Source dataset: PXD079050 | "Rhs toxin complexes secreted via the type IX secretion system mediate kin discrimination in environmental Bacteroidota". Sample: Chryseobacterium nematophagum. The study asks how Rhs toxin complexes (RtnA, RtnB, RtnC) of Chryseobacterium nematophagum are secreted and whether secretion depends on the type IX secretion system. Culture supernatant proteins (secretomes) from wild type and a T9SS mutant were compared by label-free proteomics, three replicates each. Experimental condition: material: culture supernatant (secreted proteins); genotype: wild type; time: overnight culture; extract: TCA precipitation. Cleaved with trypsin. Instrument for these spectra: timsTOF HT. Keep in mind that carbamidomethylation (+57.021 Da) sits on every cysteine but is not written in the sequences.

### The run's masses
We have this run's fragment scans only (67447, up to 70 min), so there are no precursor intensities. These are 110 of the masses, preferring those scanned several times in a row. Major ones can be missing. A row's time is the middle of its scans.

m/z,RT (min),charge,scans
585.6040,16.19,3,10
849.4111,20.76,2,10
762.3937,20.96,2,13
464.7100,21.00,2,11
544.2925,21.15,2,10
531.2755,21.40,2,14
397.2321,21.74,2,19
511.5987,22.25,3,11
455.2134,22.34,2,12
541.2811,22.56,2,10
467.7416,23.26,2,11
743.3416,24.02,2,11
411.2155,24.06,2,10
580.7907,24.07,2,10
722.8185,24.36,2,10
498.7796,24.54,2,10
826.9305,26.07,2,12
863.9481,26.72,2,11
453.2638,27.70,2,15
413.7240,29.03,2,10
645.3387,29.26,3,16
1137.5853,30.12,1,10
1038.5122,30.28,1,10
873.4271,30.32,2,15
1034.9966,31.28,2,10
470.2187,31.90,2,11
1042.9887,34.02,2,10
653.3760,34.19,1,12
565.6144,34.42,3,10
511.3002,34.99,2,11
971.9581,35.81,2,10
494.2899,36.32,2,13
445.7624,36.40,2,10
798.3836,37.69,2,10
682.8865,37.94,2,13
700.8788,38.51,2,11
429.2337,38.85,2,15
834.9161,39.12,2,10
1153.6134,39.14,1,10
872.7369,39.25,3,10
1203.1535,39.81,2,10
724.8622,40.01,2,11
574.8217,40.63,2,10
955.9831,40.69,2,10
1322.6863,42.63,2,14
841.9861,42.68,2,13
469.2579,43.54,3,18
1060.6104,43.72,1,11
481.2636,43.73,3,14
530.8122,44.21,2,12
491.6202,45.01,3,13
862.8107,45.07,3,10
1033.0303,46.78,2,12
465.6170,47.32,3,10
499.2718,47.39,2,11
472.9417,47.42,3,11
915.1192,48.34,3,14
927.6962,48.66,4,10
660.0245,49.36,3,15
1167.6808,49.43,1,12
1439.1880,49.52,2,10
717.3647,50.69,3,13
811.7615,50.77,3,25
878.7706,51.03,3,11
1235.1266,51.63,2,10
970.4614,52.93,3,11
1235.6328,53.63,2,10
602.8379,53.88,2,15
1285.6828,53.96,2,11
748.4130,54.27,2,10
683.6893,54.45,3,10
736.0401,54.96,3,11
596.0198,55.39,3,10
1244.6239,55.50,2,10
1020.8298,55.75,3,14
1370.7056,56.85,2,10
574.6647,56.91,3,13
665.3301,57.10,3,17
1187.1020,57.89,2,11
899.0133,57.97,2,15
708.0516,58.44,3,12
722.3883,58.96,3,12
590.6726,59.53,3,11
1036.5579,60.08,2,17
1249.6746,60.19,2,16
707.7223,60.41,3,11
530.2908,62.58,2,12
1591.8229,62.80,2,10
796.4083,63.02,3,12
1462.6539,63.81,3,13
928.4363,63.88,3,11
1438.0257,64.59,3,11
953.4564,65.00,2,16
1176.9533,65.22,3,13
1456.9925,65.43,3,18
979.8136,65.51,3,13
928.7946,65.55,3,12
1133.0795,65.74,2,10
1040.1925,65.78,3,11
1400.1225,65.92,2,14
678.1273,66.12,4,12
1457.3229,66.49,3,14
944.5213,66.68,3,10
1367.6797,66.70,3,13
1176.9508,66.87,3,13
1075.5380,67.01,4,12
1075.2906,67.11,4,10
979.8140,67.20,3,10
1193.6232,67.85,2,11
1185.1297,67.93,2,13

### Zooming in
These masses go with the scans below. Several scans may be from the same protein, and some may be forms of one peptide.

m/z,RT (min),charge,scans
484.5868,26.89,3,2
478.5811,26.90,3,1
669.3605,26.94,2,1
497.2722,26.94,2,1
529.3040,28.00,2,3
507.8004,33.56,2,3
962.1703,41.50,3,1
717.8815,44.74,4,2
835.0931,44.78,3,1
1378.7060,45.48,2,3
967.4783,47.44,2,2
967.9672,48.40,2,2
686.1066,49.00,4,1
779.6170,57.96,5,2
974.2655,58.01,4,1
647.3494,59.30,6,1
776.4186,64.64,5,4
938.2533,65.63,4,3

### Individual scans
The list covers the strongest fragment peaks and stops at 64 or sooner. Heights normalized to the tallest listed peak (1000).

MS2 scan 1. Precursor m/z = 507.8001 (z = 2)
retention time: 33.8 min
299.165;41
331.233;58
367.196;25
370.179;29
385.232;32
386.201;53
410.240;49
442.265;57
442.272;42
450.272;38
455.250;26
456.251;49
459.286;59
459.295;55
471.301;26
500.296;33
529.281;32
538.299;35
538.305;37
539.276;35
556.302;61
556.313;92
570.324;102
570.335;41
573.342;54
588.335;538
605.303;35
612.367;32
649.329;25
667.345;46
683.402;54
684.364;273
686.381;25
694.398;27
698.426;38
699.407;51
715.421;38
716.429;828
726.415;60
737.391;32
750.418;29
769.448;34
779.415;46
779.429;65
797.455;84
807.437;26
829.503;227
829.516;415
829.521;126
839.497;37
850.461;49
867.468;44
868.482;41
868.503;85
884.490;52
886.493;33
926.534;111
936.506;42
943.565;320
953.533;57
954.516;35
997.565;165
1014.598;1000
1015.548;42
Peak identities: y3 (331.23) | y4 (459.30) | y5 (588.34) | y6 (716.43) | y7 (829.52) | y8 (943.57) | b3 (299.17) | b5 (556.31) | b6 (684.36) | b7 (797.46) | b8 (868.48) | y4-17 (442.27) | y5-18 (570.32) | y6-18 (698.43) | y6-17 (699.41) | y8-17 (926.53) | b4-17 (410.24) | b5-18 (538.30) | b5-17 (539.28) | b6-17 (667.35) | b7-18 (779.43) | precursor (1014.60) | internal KEQ (386.20)
Top hit: ANLKEQLAK [confident]
Source protein: Uncharacterized protein (D1632_11715, A0A3M7L8K2)

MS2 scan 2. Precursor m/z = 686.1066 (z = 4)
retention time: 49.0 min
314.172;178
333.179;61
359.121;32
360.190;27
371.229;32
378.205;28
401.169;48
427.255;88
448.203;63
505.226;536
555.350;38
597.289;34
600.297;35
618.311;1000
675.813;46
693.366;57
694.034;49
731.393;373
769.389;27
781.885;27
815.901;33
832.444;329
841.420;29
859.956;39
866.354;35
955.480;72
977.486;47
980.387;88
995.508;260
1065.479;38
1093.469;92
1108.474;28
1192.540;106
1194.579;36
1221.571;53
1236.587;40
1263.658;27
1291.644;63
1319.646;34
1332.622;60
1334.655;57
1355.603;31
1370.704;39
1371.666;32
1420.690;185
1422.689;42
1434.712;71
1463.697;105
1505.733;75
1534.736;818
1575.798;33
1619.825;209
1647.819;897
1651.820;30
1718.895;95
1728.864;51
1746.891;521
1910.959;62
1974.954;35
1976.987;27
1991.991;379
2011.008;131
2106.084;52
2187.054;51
Peak identities: y3 (333.18) | y4 (448.20) | y5 (505.23) | y6 (618.31) | y7 (731.39) | y8 (832.44) | y9 (995.51) | y18 (1974.95) | y20 (2187.05) | b3 (314.17) | b4 (427.26) | b5 (555.35) | b12 (1291.64) | b13 (1420.69) | b14 (1534.74) | b15 (1647.82) | b16 (1746.89) | b17^2 (955.48) | b18 (2011.01) | y6-18 (600.30) | y9-18 (977.49) | b15-17^2 (815.90) | b16-18 (1728.86) | b19-18 (2106.08) | a12 (1263.66) | a15 (1619.83) | a16 (1718.90) | internal GDDA (359.12) | internal YTI-18 (360.19) | internal ELK (371.23) | internal YTI (378.21) | internal IGDD (401.17)
Top hit: AIELKPDMANAHQ[Deamidated]NLVYTIIGDDAK [likely]; or AIELKPDMANAHQN[Deamidated]LVYTIIGDDAK [unlikely]; or AIELKPDMAN[Deamidated]AHQNLVYTIIGDDAK [unlikely]
Source protein: Uncharacterized protein (D1632_11715, A0A3M7L8K2)

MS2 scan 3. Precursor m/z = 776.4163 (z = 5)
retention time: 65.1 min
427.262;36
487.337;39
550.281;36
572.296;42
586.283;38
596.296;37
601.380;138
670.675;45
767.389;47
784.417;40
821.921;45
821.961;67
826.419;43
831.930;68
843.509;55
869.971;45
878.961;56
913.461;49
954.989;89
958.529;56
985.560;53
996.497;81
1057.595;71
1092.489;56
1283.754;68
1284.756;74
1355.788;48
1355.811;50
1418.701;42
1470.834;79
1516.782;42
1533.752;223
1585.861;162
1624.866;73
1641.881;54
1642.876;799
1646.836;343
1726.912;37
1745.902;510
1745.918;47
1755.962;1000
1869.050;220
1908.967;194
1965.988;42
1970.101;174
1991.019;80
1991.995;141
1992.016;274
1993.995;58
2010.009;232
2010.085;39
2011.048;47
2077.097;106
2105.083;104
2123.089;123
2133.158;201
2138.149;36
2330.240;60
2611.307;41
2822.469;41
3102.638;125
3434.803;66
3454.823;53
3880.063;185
Peak identities: y4 (487.34) | y5 (601.38) | y7 (843.51) | y8 (958.53) | y9 (1057.60) | y11 (1284.76) | y12 (1355.81) | y13 (1470.83) | y14 (1585.86) | y15 (1642.88) | y16 (1755.96) | y17 (1869.05) | y18 (1970.10) | y18^2 (985.56) | y19 (2133.16) | b4 (427.26) | b14 (1533.75) | b14^2 (767.39) | b15 (1646.84) | b16 (1745.90) | b17 (1908.97) | b17^2 (954.99) | b18 (2010.01) | b18^3 (670.68) | b19 (2123.09) | y15-18 (1624.87) | y16-17^2 (869.97) | y31-17 (3434.80) | b18-18 (1992.00) | b18-18^2 (996.50) | b19-18 (2105.08)
Top hit: AIELKPDMANAHQNLVYTIIGDDAKVVDEINALRK [confident]
Source protein: Uncharacterized protein (D1632_11715, A0A3M7L8K2)

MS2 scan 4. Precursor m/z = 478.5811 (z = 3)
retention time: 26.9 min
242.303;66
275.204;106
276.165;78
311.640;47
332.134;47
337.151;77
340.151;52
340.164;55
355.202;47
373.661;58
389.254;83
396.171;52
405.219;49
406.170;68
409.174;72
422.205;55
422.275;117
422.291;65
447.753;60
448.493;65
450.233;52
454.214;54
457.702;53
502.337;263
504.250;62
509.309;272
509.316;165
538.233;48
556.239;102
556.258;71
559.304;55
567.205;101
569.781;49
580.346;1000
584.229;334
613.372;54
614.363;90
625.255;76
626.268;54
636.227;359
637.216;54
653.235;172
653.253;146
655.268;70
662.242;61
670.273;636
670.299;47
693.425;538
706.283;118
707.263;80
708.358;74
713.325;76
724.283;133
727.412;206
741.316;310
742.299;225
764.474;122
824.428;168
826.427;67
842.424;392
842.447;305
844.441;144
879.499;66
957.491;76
Peak identities: y2 (275.20) | y3 (422.28) | y4 (509.31) | y5 (580.35) | y6 (693.43) | y7 (764.47) | y8 (879.50) | b4 (340.16) | b7 (670.27) | b8 (741.32) | b6-17 (538.23) | b7-17 (653.25) | b8-17 (724.28) | a8 (713.33)
Top hit: NAAT[Dehydrated]TNDAIASFKK [possible]; or NAATT[Dehydrated]NDAIASFKK [possible]
Source protein: Uncharacterized protein (D1632_11715, A0A3M7L8K2), if the peptide is right

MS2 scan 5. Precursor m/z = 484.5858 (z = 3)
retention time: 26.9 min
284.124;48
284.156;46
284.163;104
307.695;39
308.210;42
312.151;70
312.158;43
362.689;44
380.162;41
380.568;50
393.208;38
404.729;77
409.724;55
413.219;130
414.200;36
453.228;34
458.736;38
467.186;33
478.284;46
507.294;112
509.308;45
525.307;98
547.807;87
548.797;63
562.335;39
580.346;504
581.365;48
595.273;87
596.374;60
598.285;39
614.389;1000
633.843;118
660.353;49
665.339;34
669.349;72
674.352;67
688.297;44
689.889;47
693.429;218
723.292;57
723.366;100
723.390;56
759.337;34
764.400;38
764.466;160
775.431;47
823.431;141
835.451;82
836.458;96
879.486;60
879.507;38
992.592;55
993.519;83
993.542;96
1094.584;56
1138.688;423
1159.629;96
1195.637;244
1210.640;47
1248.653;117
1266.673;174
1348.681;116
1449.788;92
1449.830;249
Peak identities: y4 (509.31) | y5 (580.35) | y6 (693.43) | y7 (764.47) | y8 (879.49) | y9 (993.54) | y10 (1094.58) | y11 (1195.64) | y12 (1266.67) | y12^2 (633.84) | y13^2 (669.35) | b7 (688.30) | b8 (759.34) | y5-18 (562.34) | y12-18 (1248.65) | y13-18^2 (660.35) | internal NDAI (414.20)
Top hit: NAATTNDAIASFKK [confident]
Source protein: Uncharacterized protein (D1632_11715, A0A3M7L8K2)

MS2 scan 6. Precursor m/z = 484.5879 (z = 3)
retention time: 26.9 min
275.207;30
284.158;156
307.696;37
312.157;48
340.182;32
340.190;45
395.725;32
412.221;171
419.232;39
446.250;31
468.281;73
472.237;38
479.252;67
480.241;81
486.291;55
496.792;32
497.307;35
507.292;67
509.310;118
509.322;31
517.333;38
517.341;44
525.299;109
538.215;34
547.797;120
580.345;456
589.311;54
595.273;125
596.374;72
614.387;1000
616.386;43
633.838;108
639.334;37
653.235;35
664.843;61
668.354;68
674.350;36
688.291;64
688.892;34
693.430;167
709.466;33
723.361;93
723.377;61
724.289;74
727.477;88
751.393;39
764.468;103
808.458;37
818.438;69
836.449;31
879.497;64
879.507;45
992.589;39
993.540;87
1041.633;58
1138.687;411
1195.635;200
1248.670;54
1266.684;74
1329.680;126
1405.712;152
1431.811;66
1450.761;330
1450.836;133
The same precursor as scan 5 and at about the same time. Recurring here: that scan's y4, y5, y6, y7, y8, y9, y11 and y12^2.
Peak identities: y2 (275.21) | y4 (509.31) | y5 (580.35) | y6 (693.43) | y7 (764.47) | y8 (879.50) | y9 (993.54) | y10^2 (547.80) | y11 (1195.64) | y12^2 (633.84) | b7 (688.29) | y11-18^2 (589.31) | y12-18 (1248.67) | internal IASF (419.23)
Top hit: NAATTNDAIASFKK [confident]
Source protein: Uncharacterized protein (D1632_11715, A0A3M7L8K2)

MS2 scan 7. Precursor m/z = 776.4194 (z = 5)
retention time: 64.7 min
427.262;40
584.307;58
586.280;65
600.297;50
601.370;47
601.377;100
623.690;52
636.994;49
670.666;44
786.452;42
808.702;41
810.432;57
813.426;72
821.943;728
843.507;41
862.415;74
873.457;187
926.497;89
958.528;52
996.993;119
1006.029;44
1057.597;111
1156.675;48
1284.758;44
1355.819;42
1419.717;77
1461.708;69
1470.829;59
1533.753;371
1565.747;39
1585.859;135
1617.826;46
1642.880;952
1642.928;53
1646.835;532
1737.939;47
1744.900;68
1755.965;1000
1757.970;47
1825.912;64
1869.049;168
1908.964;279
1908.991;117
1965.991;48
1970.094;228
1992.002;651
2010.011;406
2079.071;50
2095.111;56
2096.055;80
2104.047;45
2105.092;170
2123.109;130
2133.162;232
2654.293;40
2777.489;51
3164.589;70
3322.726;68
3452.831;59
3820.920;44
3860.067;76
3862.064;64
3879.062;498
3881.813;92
The same precursor as scan 3 and at about the same time. Shared peaks include that scan's y12, y13, y14, y15, y16, y17, y18 and y19.
Peak identities: y5 (601.38) | y7 (843.51) | y8 (958.53) | y9 (1057.60) | y10 (1156.68) | y11 (1284.76) | y12 (1355.82) | y13 (1470.83) | y14 (1585.86) | y15 (1642.88) | y15^2 (821.94) | y16 (1755.97) | y17 (1869.05) | y17^3 (623.69) | y18 (1970.09) | y19 (2133.16) | b4 (427.26) | b13 (1419.72) | b14 (1533.75) | b15 (1646.84) | b16^2 (873.46) | b17 (1908.96) | b17^3 (636.99) | b18 (2010.01) | b19 (2123.11) | b29 (3164.59) | y15-17^2 (813.43) | y16-18 (1737.94) | y25-18 (2777.49) | b18-18 (1992.00) | b18-17^2 (996.99) | b19-18 (2105.09) | a19 (2095.11)
Top hit: AIELKPDMANAHQNLVYTIIGDDAKVVDEINALRK [confident]
Source protein: Uncharacterized protein (D1632_11715, A0A3M7L8K2)

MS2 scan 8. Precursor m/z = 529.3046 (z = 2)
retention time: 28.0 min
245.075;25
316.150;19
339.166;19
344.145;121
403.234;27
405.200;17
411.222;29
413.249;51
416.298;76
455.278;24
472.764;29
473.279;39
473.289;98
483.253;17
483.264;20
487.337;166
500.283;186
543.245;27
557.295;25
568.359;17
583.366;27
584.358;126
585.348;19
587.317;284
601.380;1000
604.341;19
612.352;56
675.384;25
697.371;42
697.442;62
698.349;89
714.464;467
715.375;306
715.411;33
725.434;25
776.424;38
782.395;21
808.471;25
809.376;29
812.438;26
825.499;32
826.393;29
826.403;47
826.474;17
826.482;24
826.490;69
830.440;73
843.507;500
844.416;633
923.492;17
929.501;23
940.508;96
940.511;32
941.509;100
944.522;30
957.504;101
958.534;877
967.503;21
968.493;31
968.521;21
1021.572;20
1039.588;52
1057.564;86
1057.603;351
Relative to scan 3, this peptide measures about 2820.45 Da lighter. Shared peaks include that scan's y4, y5, y7 and y8.
Peak identities: y3 (416.30) | y4 (487.34) | y5 (601.38) | y6 (714.46) | y7 (843.51) | y8 (958.53) | b3 (344.15) | y5-17 (584.36) | y6-17 (697.44) | y7-18 (825.50) | y7-17 (826.48) | y7-18^2 (413.25) | y8-17 (941.51) | a3 (316.15) | precursor (1057.60)
Top hit: VDEINALRK [confident]
Source protein: Uncharacterized protein (D1632_11715, A0A3M7L8K2)

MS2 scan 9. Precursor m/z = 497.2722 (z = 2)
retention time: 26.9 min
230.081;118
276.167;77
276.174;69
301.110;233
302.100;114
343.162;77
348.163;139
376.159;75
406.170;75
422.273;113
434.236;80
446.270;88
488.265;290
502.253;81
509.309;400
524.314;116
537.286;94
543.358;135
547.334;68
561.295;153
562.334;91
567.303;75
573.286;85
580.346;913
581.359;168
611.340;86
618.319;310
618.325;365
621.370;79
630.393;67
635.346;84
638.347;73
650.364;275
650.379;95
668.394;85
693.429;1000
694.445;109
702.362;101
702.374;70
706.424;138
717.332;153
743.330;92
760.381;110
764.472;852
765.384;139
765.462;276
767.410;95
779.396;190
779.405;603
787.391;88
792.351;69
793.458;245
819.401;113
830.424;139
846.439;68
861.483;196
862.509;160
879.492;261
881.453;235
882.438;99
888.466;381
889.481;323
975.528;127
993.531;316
Compared with scan 5, this peptide measures about 458.21 Da lighter. Recurring here: scan 5's y4, y5, y6, y7 and y8.
Peak identities: y3 (422.27) | y4 (509.31) | y5 (580.35) | y6 (693.43) | y7 (764.47) | y8 (879.49) | b2 (230.08) | b3 (301.11) | y5-18 (562.33) | y8-18 (861.48) | precursor-18^2 (488.27) | precursor (993.53) | internal ASFK (434.24)
Top hit: NDAIASFKK [confident]
Source protein: Uncharacterized protein (D1632_11715, A0A3M7L8K2)

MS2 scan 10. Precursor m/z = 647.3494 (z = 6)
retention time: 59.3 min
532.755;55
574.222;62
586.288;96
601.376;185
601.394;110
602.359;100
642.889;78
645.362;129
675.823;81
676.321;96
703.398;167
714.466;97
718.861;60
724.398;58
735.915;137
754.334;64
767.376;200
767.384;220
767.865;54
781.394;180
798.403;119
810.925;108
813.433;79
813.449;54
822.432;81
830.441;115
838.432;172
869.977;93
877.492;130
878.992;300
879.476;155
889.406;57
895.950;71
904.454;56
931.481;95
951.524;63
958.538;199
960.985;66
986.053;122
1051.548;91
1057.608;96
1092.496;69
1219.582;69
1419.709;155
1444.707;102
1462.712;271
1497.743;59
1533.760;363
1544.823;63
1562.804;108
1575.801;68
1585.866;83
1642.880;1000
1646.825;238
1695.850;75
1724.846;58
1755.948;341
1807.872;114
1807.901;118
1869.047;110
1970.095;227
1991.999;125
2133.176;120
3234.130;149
Peak identities: y5 (601.38) | y6 (714.47) | y8 (958.54) | y9 (1057.61) | y11^2 (642.89) | y13^2 (735.92) | y14 (1585.87) | y15 (1642.88) | y16 (1755.95) | y17 (1869.05) | y18 (1970.10) | y19 (2133.18) | b13 (1419.71) | b14 (1533.76) | b14^2 (767.38) | b15 (1646.83) | y15-17^2 (813.43) | y16-17^2 (869.98) | b18-18 (1992.00)
Top hit: AIELKPDMANAHQNLVYTIIGDDAKVVDEINALRK picked at isotope +1 [probable]
Source protein: Uncharacterized protein (D1632_11715, A0A3M7L8K2)

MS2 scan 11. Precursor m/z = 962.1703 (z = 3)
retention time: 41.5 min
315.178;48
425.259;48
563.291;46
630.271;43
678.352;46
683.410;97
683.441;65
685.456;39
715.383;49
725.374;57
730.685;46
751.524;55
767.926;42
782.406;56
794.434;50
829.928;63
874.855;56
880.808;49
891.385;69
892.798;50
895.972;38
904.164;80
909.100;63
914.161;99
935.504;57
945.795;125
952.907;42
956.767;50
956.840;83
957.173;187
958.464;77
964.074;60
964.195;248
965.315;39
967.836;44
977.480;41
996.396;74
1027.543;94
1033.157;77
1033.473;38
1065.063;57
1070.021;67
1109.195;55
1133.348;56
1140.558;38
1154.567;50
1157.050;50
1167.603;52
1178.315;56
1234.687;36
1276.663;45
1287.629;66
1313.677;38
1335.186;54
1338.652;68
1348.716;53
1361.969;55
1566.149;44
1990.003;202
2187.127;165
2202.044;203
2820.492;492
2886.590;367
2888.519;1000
Peak identities: y13^2 (725.37) | y18 (1990.00) | y20 (2202.04) | b6 (683.44) | b14^2 (782.41) | b16^2 (895.97) | b23^2 (1276.66) | y9-18 (977.48) | y21-17^2 (1157.05) | b12-64 (1234.69)
Top hit: KAIELKPDM[Oxidation]ANAHQNLVYTIIGDDAK [possible]
Source protein: Uncharacterized protein (D1632_11715, A0A3M7L8K2), if the peptide is right

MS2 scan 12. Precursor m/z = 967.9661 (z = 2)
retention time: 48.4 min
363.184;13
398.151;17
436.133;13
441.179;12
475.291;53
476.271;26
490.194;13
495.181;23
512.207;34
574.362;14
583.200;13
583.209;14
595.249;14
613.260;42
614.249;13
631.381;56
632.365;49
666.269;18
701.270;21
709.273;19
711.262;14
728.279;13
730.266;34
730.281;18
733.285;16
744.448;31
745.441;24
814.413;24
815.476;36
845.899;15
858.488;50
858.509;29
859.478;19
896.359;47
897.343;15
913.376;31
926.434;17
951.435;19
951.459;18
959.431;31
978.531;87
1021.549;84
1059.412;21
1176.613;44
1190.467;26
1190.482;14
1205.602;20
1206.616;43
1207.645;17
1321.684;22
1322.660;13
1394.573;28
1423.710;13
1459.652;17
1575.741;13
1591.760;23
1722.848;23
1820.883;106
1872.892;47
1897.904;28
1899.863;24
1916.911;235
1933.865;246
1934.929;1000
Peak identities: y4 (475.29) | y5 (574.36) | y6 (631.38) | y7 (744.45) | y8 (858.51) | y9 (1021.55) | y10 (1207.65) | y11 (1322.66) | y12 (1423.71) | y16 (1820.88) | b4 (441.18) | b5 (512.21) | b6 (613.26) | b7 (728.28) | y14-18 (1591.76) | b5-17 (495.18) | b6-18 (595.25) | b7-17 (711.26) | b8-18 (896.36) | b8-17 (897.34) | b9-18 (1059.41) | precursor (1934.93)
Top hit: NPNDATN[Deamidated]WYNLGVLQSK [possible]; or NPNDATNWYNLGVLQ[Deamidated]SK [unlikely]; or NPNDATNWYNLGVLQSK picked at isotope +1 [unlikely]
Source protein: Uncharacterized protein (D1632_11715, A0A3M7L8K2)

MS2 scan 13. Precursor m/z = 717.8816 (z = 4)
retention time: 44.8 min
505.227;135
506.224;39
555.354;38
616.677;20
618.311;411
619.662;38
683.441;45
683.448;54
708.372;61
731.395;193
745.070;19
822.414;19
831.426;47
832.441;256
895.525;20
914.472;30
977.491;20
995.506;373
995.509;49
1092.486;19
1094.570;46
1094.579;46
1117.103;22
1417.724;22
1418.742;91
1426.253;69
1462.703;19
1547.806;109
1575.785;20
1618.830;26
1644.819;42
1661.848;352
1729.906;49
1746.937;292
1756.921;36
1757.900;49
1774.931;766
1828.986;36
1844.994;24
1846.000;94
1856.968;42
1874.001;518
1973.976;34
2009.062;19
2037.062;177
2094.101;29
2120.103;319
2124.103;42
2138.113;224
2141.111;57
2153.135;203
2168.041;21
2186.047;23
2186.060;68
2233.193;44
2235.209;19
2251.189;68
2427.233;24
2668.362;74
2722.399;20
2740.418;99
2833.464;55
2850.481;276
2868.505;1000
Peak identities: y5 (505.23) | y6 (618.31) | y7 (731.40) | y8 (832.44) | y9 (995.51) | y10 (1094.57) | y18 (1973.98) | y20 (2186.06) | y22 (2427.23) | y25 (2740.42) | b5 (555.35) | b6 (683.45) | b8 (895.53) | b14 (1547.81) | b15 (1661.85) | b15^2 (831.43) | b16 (1774.93) | b17 (1874.00) | b18 (2037.06) | b19 (2138.11) | b20 (2251.19) | b25 (2722.40) | y9-18 (977.49) | y20-18 (2168.04) | b15-17 (1644.82) | b15-18^2 (822.41) | b16-18 (1756.92) | b16-17 (1757.90) | b17-17 (1856.97) | b19-18 (2120.10) | b20-18 (2233.19) | b20-18^2 (1117.10) | a16 (1746.94) | a17 (1846.00) | a18 (2009.06) | precursor (2868.51)
Top hit: KAIELKPDMANAHQNLVYTIIGDDAK [confident]
Source protein: Uncharacterized protein (D1632_11715, A0A3M7L8K2)

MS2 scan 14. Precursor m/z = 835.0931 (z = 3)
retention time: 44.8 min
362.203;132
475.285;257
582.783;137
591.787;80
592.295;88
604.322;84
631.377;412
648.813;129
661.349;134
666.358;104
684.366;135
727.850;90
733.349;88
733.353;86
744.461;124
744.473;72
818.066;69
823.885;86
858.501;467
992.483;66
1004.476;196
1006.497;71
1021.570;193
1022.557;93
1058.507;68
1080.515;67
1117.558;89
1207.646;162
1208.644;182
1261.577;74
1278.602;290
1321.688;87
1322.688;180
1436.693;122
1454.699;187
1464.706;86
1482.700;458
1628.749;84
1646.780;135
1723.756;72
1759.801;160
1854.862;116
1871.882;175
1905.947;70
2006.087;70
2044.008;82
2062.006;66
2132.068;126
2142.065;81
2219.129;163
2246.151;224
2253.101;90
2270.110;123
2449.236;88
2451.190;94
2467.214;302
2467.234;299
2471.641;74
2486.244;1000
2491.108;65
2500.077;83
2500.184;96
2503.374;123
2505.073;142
Peak identities: y3 (362.20) | y4 (475.29) | y6 (631.38) | y7 (744.46) | y8 (858.50) | y9 (1021.57) | y10 (1207.65) | y10^2 (604.32) | y11 (1321.69) | y11^2 (661.35) | y18 (2062.01) | y20 (2246.15) | b6 (684.37) | b11^2 (591.79) | b12^2 (648.81) | b13 (1482.70) | b15 (1759.80) | b19 (2142.07) | b20 (2270.11) | y18-18 (2044.01) | b6-18 (666.36) | b9-18 (992.48) | b11-18^2 (582.78) | b12-18 (1278.60) | b13-18 (1464.71) | b13-17^2 (733.35) | b14-17 (1628.75) | b16-18 (1854.86) | b20-17 (2253.10) | a13 (1454.70) | b11^2 M+1 (592.30) | y10 M+1 (1208.64)
Top hit: EQLAKNPNDATNWYNLGVLQSK [confident]
Source protein: Uncharacterized protein (D1632_11715, A0A3M7L8K2)

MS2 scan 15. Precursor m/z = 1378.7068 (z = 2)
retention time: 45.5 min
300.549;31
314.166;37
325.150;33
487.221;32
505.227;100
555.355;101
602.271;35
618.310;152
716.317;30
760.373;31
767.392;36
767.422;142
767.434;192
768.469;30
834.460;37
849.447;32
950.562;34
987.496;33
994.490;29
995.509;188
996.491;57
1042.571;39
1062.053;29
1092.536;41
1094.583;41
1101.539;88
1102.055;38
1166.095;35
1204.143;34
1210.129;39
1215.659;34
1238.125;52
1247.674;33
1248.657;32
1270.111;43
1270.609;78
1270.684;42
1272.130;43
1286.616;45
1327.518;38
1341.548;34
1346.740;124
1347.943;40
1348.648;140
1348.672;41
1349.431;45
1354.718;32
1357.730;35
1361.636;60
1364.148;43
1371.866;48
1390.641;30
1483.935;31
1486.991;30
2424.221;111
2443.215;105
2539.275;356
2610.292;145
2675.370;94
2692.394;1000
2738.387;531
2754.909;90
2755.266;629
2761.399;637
Against scan 13, this peptide measures about 112.10 Da lighter. Shared peaks include that scan's y5, y6, y9 and y10. Moved by the same mass: scan 13's b25 to 2610.29 (b24 here).
Peak identities: y5 (505.23) | y6 (618.31) | y9 (995.51) | y10 (1094.58) | y20^2 (1101.54) | y22 (2443.22) | y23^2 (1286.62) | b3 (314.17) | b5 (555.36) | b7 (767.43) | b22 (2424.22) | b23 (2539.28) | b23^2 (1270.11) | b24 (2610.29) | y5-18 (487.22) | y20-18^2 (1092.54) | b23^2 M+1 (1270.61)
Top hit: AIELKPDM[Oxidation]ANAHQNLVYTIIGDDAK [probable]
Source protein: Uncharacterized protein (D1632_11715, A0A3M7L8K2)

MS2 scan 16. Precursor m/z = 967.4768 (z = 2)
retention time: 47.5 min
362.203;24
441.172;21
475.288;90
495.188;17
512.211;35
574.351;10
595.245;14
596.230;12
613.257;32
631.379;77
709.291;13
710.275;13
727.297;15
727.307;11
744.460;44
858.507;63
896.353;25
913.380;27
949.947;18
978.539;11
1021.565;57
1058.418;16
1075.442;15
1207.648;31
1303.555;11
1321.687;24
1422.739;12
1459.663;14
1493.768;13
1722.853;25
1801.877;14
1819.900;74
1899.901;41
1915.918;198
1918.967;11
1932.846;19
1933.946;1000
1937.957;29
Compared with scan 14, the neutral mass is about 569.32 Da lighter. The peaks in common include that scan's y3, y4, y6, y7, y8, y9, y10 and y11. Moved by the same mass: scan 14's b13 to 913.38 (b8 here).
Peak identities: y3 (362.20) | y4 (475.29) | y5 (574.35) | y6 (631.38) | y7 (744.46) | y8 (858.51) | y9 (1021.57) | y10 (1207.65) | y11 (1321.69) | y12 (1422.74) | y13 (1493.77) | y15 (1722.85) | y16 (1819.90) | b4 (441.17) | b5 (512.21) | b6 (613.26) | b7 (727.30) | b8 (913.38) | b11 (1303.56) | b13 (1459.66) | y16-18 (1801.88) | b5-17 (495.19) | b6-18 (595.25) | b6-17 (596.23) | b7-18 (709.29) | b7-17 (710.28) | b8-17 (896.35) | b9-18 (1058.42) | precursor (1933.95)
Top hit: NPNDATNWYNLGVLQSK [confident]
Source protein: Uncharacterized protein (D1632_11715, A0A3M7L8K2)

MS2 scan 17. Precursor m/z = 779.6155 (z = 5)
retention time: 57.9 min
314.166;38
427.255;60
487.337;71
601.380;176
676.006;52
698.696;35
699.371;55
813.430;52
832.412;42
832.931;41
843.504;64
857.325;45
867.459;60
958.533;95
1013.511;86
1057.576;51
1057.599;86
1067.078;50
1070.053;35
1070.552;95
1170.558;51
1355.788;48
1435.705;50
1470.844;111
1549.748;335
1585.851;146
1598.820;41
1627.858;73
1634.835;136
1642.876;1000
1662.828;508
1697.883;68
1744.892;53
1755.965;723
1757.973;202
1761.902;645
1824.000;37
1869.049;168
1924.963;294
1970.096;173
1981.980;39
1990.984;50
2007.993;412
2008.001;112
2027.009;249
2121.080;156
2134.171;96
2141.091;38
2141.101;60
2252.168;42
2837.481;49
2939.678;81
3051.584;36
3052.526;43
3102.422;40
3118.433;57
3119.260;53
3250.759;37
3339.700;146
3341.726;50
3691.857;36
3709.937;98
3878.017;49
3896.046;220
Compared with scan 7, this peptide measures about 15.98 Da heavier. The peaks in common include that scan's y8, y9, y13, y14, y15, y16, y17 and y18. Shifted by that mass: that scan's b13 to 1435.71, b14 to 1549.75, b15 to 1662.83, b17 to 1924.96.
Peak identities: y4 (487.34) | y5 (601.38) | y7 (843.50) | y8 (958.53) | y9 (1057.60) | y12 (1355.79) | y13 (1470.84) | y14 (1585.85) | y15 (1642.88) | y16 (1755.97) | y17 (1869.05) | y18 (1970.10) | y19^2 (1067.08) | y30 (3339.70) | y33 (3709.94) | b4 (427.26) | b13 (1435.71) | b14 (1549.75) | b15 (1662.83) | b16 (1761.90) | b17 (1924.96) | b18^2 (1013.51) | b18^3 (676.01) | b19^2 (1070.05) | b20 (2252.17) | b26 (2837.48) | b28 (3051.58) | y15-17^2 (813.43) | b16-17 (1744.89) | b18-18 (2007.99) | b19-18 (2121.08) | a15 (1634.84)
Top hit: AIELKPDM[Oxidation]ANAHQNLVYTIIGDDAKVVDEINALRK [confident]
Source protein: Uncharacterized protein (D1632_11715, A0A3M7L8K2)

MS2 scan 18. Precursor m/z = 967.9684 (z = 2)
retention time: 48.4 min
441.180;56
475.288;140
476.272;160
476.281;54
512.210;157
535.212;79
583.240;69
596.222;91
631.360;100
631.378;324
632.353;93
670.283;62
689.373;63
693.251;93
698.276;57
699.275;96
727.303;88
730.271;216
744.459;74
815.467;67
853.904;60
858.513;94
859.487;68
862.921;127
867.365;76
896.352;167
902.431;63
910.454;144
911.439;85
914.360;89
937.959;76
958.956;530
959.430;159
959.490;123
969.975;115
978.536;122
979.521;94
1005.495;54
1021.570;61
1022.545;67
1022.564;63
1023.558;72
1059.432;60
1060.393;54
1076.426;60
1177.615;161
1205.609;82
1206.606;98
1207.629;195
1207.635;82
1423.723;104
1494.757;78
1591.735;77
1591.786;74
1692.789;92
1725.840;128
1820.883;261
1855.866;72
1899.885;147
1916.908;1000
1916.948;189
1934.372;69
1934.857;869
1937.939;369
Relative to scan 16, the neutral mass is about 0.98 Da heavier. Shared peaks include scan 16's b5, y4, y6, y7, y8, y9 and y10. Moved by the same mass: scan 16's b8 to 914.36, y12 to 1423.72, y13 to 1494.76, y16 to 1820.88.
Peak identities: y4 (475.29) | y6 (631.38) | y7 (744.46) | y8 (858.51) | y9 (1021.57) | y10 (1207.64) | y12 (1423.72) | y13 (1494.76) | y16 (1820.88) | b5 (512.21) | b8 (914.36) | y14-18 (1591.79) | y15-17^2 (853.90) | y16-17^2 (902.43) | b8-18 (896.35) | b9-17 (1060.39) | precursor-18^2 (958.96)
Top hit: NPNDATN[Deamidated]WYNLGVLQSK [likely]; or NPNDATNWYN[Deamidated]LGVLQSK [unlikely]
Source protein: Uncharacterized protein (D1632_11715, A0A3M7L8K2)

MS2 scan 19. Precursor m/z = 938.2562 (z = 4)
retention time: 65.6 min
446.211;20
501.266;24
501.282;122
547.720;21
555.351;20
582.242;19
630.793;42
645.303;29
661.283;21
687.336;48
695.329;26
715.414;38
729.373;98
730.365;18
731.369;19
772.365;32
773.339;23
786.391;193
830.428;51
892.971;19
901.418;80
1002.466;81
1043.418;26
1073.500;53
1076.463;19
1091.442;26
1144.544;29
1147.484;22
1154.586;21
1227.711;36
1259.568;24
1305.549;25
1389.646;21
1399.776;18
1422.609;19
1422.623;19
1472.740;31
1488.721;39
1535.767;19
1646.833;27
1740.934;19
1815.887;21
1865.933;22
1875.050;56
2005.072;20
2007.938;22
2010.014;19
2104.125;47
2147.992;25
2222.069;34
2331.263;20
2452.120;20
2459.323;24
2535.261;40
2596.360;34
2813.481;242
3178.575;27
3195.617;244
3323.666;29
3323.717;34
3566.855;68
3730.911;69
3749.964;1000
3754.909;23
Compared with scan 3, the neutral mass is about 128.05 Da lighter. Shared peaks include that scan's b15 and b18. Moved by the same mass: that scan's y19 to 2005.07 (y18 here).
Peak identities: y6 (715.41) | y7 (830.43) | y11 (1227.71) | y13^2 (729.37) | y16 (1740.93) | y18 (2005.07) | y19 (2104.13) | y21 (2331.26) | y22 (2459.32) | y23 (2596.36) | y29 (3195.62) | y30 (3323.72) | b5 (555.35) | b11 (1154.59) | b15 (1646.83) | b18 (2010.01) | y29-17 (3178.58) | precursor (3749.96)
Top hit: AIELKPDMANAHQNLVYTIIGDDAKVVDEINALR [probable]
Source protein: Uncharacterized protein (D1632_11715, A0A3M7L8K2)

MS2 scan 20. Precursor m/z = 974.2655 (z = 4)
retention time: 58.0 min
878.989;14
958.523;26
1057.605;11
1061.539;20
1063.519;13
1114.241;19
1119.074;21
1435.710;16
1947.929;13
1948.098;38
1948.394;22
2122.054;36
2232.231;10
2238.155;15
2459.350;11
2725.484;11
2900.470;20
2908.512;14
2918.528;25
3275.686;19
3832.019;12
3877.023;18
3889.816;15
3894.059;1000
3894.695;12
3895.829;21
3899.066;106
Same neutral mass as scan 17, at another charge and at about the same time. Recurring here: scan 17's b13, y8 and y9.
Peak identities: y8 (958.52) | y9 (1057.61) | y20 (2232.23) | y22 (2459.35) | b13 (1435.71) | b19-17 (2122.05) | b19-17^2 (1061.54) | b27-18 (2918.53) | b30-18 (3275.69) | precursor (3894.06)
Top hit: AIELKPDM[Oxidation]ANAHQNLVYTIIGDDAKVVDEINALRK [possible]
Source protein: Uncharacterized protein (D1632_11715, A0A3M7L8K2), if the peptide is right

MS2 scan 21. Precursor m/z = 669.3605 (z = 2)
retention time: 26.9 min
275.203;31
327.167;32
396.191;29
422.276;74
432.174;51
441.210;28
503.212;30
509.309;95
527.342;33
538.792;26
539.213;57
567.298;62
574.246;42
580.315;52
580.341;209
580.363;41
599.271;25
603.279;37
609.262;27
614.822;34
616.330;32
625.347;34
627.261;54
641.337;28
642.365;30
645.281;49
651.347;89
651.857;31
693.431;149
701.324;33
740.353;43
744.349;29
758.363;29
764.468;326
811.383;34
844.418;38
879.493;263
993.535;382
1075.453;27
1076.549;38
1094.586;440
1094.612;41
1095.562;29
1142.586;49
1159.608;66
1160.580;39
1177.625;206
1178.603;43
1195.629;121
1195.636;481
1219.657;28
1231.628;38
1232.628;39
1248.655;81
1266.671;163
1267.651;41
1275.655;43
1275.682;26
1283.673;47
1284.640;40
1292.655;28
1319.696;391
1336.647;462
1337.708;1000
Against scan 5, the neutral mass is about 114.03 Da lighter. Shared peaks include scan 5's y5, y6, y7, y8, y9, y10, y11 and y12.
Peak identities: y2 (275.20) | y3 (422.28) | y4 (509.31) | y5 (580.34) | y6 (693.43) | y7 (764.47) | y8 (879.49) | y9 (993.54) | y10 (1094.59) | y11 (1195.63) | y12 (1266.67) | b6 (574.25) | b7 (645.28) | b8 (758.36) | y10-18^2 (538.79) | y11-18 (1177.63) | y11-17 (1178.60) | y12-18 (1248.66) | b4-18 (327.17) | b5-18 (441.21) | b8-18 (740.35) | b9-18 (811.38) | precursor (1337.71) | internal TTND (432.17)
Top hit: AATTNDAIASFKK [confident]
Source protein: Uncharacterized protein (D1632_11715, A0A3M7L8K2)

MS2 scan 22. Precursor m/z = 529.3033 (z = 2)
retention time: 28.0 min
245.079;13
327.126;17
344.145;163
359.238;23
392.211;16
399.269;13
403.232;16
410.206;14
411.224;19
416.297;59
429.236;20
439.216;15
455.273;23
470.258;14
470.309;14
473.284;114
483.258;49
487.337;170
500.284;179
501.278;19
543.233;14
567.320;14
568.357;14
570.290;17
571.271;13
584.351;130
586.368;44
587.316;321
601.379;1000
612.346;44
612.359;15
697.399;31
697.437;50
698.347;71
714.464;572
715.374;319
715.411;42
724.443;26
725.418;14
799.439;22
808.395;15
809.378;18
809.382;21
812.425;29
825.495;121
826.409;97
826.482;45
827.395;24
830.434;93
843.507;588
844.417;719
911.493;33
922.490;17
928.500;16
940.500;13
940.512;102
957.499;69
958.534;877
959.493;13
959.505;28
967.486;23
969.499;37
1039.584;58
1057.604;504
Same precursor as scan 8 and at about the same time. The peaks in common include that scan's b3, y3, y4, y5, y6, y7 and y8.
Peak identities: y3 (416.30) | y4 (487.34) | y5 (601.38) | y6 (714.46) | y7 (843.51) | y8 (958.53) | b3 (344.15) | b5 (571.27) | b8 (911.49) | y3-17 (399.27) | y4-17 (470.31) | y5-17 (584.35) | y6-17 (697.44) | y7-18 (825.50) | y7-17 (826.48) | y8-18 (940.51) | b4-18 (439.22) | precursor (1057.60) | internal DE (245.08) | internal NALR (455.27)
Top hit: VDEINALRK [confident]
Source protein: Uncharacterized protein (D1632_11715, A0A3M7L8K2)

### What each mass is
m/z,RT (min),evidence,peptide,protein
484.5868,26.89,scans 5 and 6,NAATTNDAIASFKK,Uncharacterized protein (A0A3M7L8K2)
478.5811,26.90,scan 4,NAAT[Dehydrated]TNDAIASFKK (only a guess),"Uncharacterized protein (A0A3M7L8K2), if the peptide is right"
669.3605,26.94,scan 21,AATTNDAIASFKK,Uncharacterized protein (A0A3M7L8K2)
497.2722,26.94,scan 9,NDAIASFKK,Uncharacterized protein (A0A3M7L8K2)
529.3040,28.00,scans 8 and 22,VDEINALRK,Uncharacterized protein (A0A3M7L8K2)
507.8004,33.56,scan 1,ANLKEQLAK,Uncharacterized protein (A0A3M7L8K2)
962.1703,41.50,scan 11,KAIELKPDM[Oxidation]ANAHQNLVYTIIGDDAK (uncertain),"Uncharacterized protein (A0A3M7L8K2), if the peptide is right"
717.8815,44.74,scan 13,KAIELKPDMANAHQNLVYTIIGDDAK,Uncharacterized protein (A0A3M7L8K2)
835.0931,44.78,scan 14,EQLAKNPNDATNWYNLGVLQSK,Uncharacterized protein (A0A3M7L8K2)
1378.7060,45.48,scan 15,AIELKPDM[Oxidation]ANAHQNLVYTIIGDDAK,Uncharacterized protein (A0A3M7L8K2)
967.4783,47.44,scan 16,NPNDATNWYNLGVLQSK,Uncharacterized protein (A0A3M7L8K2)
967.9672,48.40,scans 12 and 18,NPNDATN[Deamidated]WYNLGVLQSK (site uncertain),Uncharacterized protein (A0A3M7L8K2)
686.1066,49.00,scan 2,AIELKPDMANAHQ[Deamidated]NLVYTIIGDDAK (site uncertain),Uncharacterized protein (A0A3M7L8K2)
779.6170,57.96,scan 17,AIELKPDM[Oxidation]ANAHQNLVYTIIGDDAKVVDEINALRK,Uncharacterized protein (A0A3M7L8K2)
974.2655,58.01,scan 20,AIELKPDM[Oxidation]ANAHQNLVYTIIGDDAKVVDEINALRK (uncertain),"Uncharacterized protein (A0A3M7L8K2), if the peptide is right"
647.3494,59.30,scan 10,AIELKPDMANAHQNLVYTIIGDDAKVVDEINALRK picked at isotope +1,Uncharacterized protein (A0A3M7L8K2)
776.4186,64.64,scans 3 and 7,AIELKPDMANAHQNLVYTIIGDDAKVVDEINALRK,Uncharacterized protein (A0A3M7L8K2)
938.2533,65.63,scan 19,AIELKPDMANAHQNLVYTIIGDDAKVVDEINALR,Uncharacterized protein (A0A3M7L8K2)

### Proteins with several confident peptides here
- Scans 1, 2, 3, 5, 6, 7, 8, 9, 10, 12, 13, 14, 15, 16, 17, 18, 19, 21 and 22: 11 peptides of Uncharacterized protein (D1632_11715, A0A3M7L8K2). These scans cover residues 199-273 of its 343 residues. Scans 4, 11 and 20 may belong here too.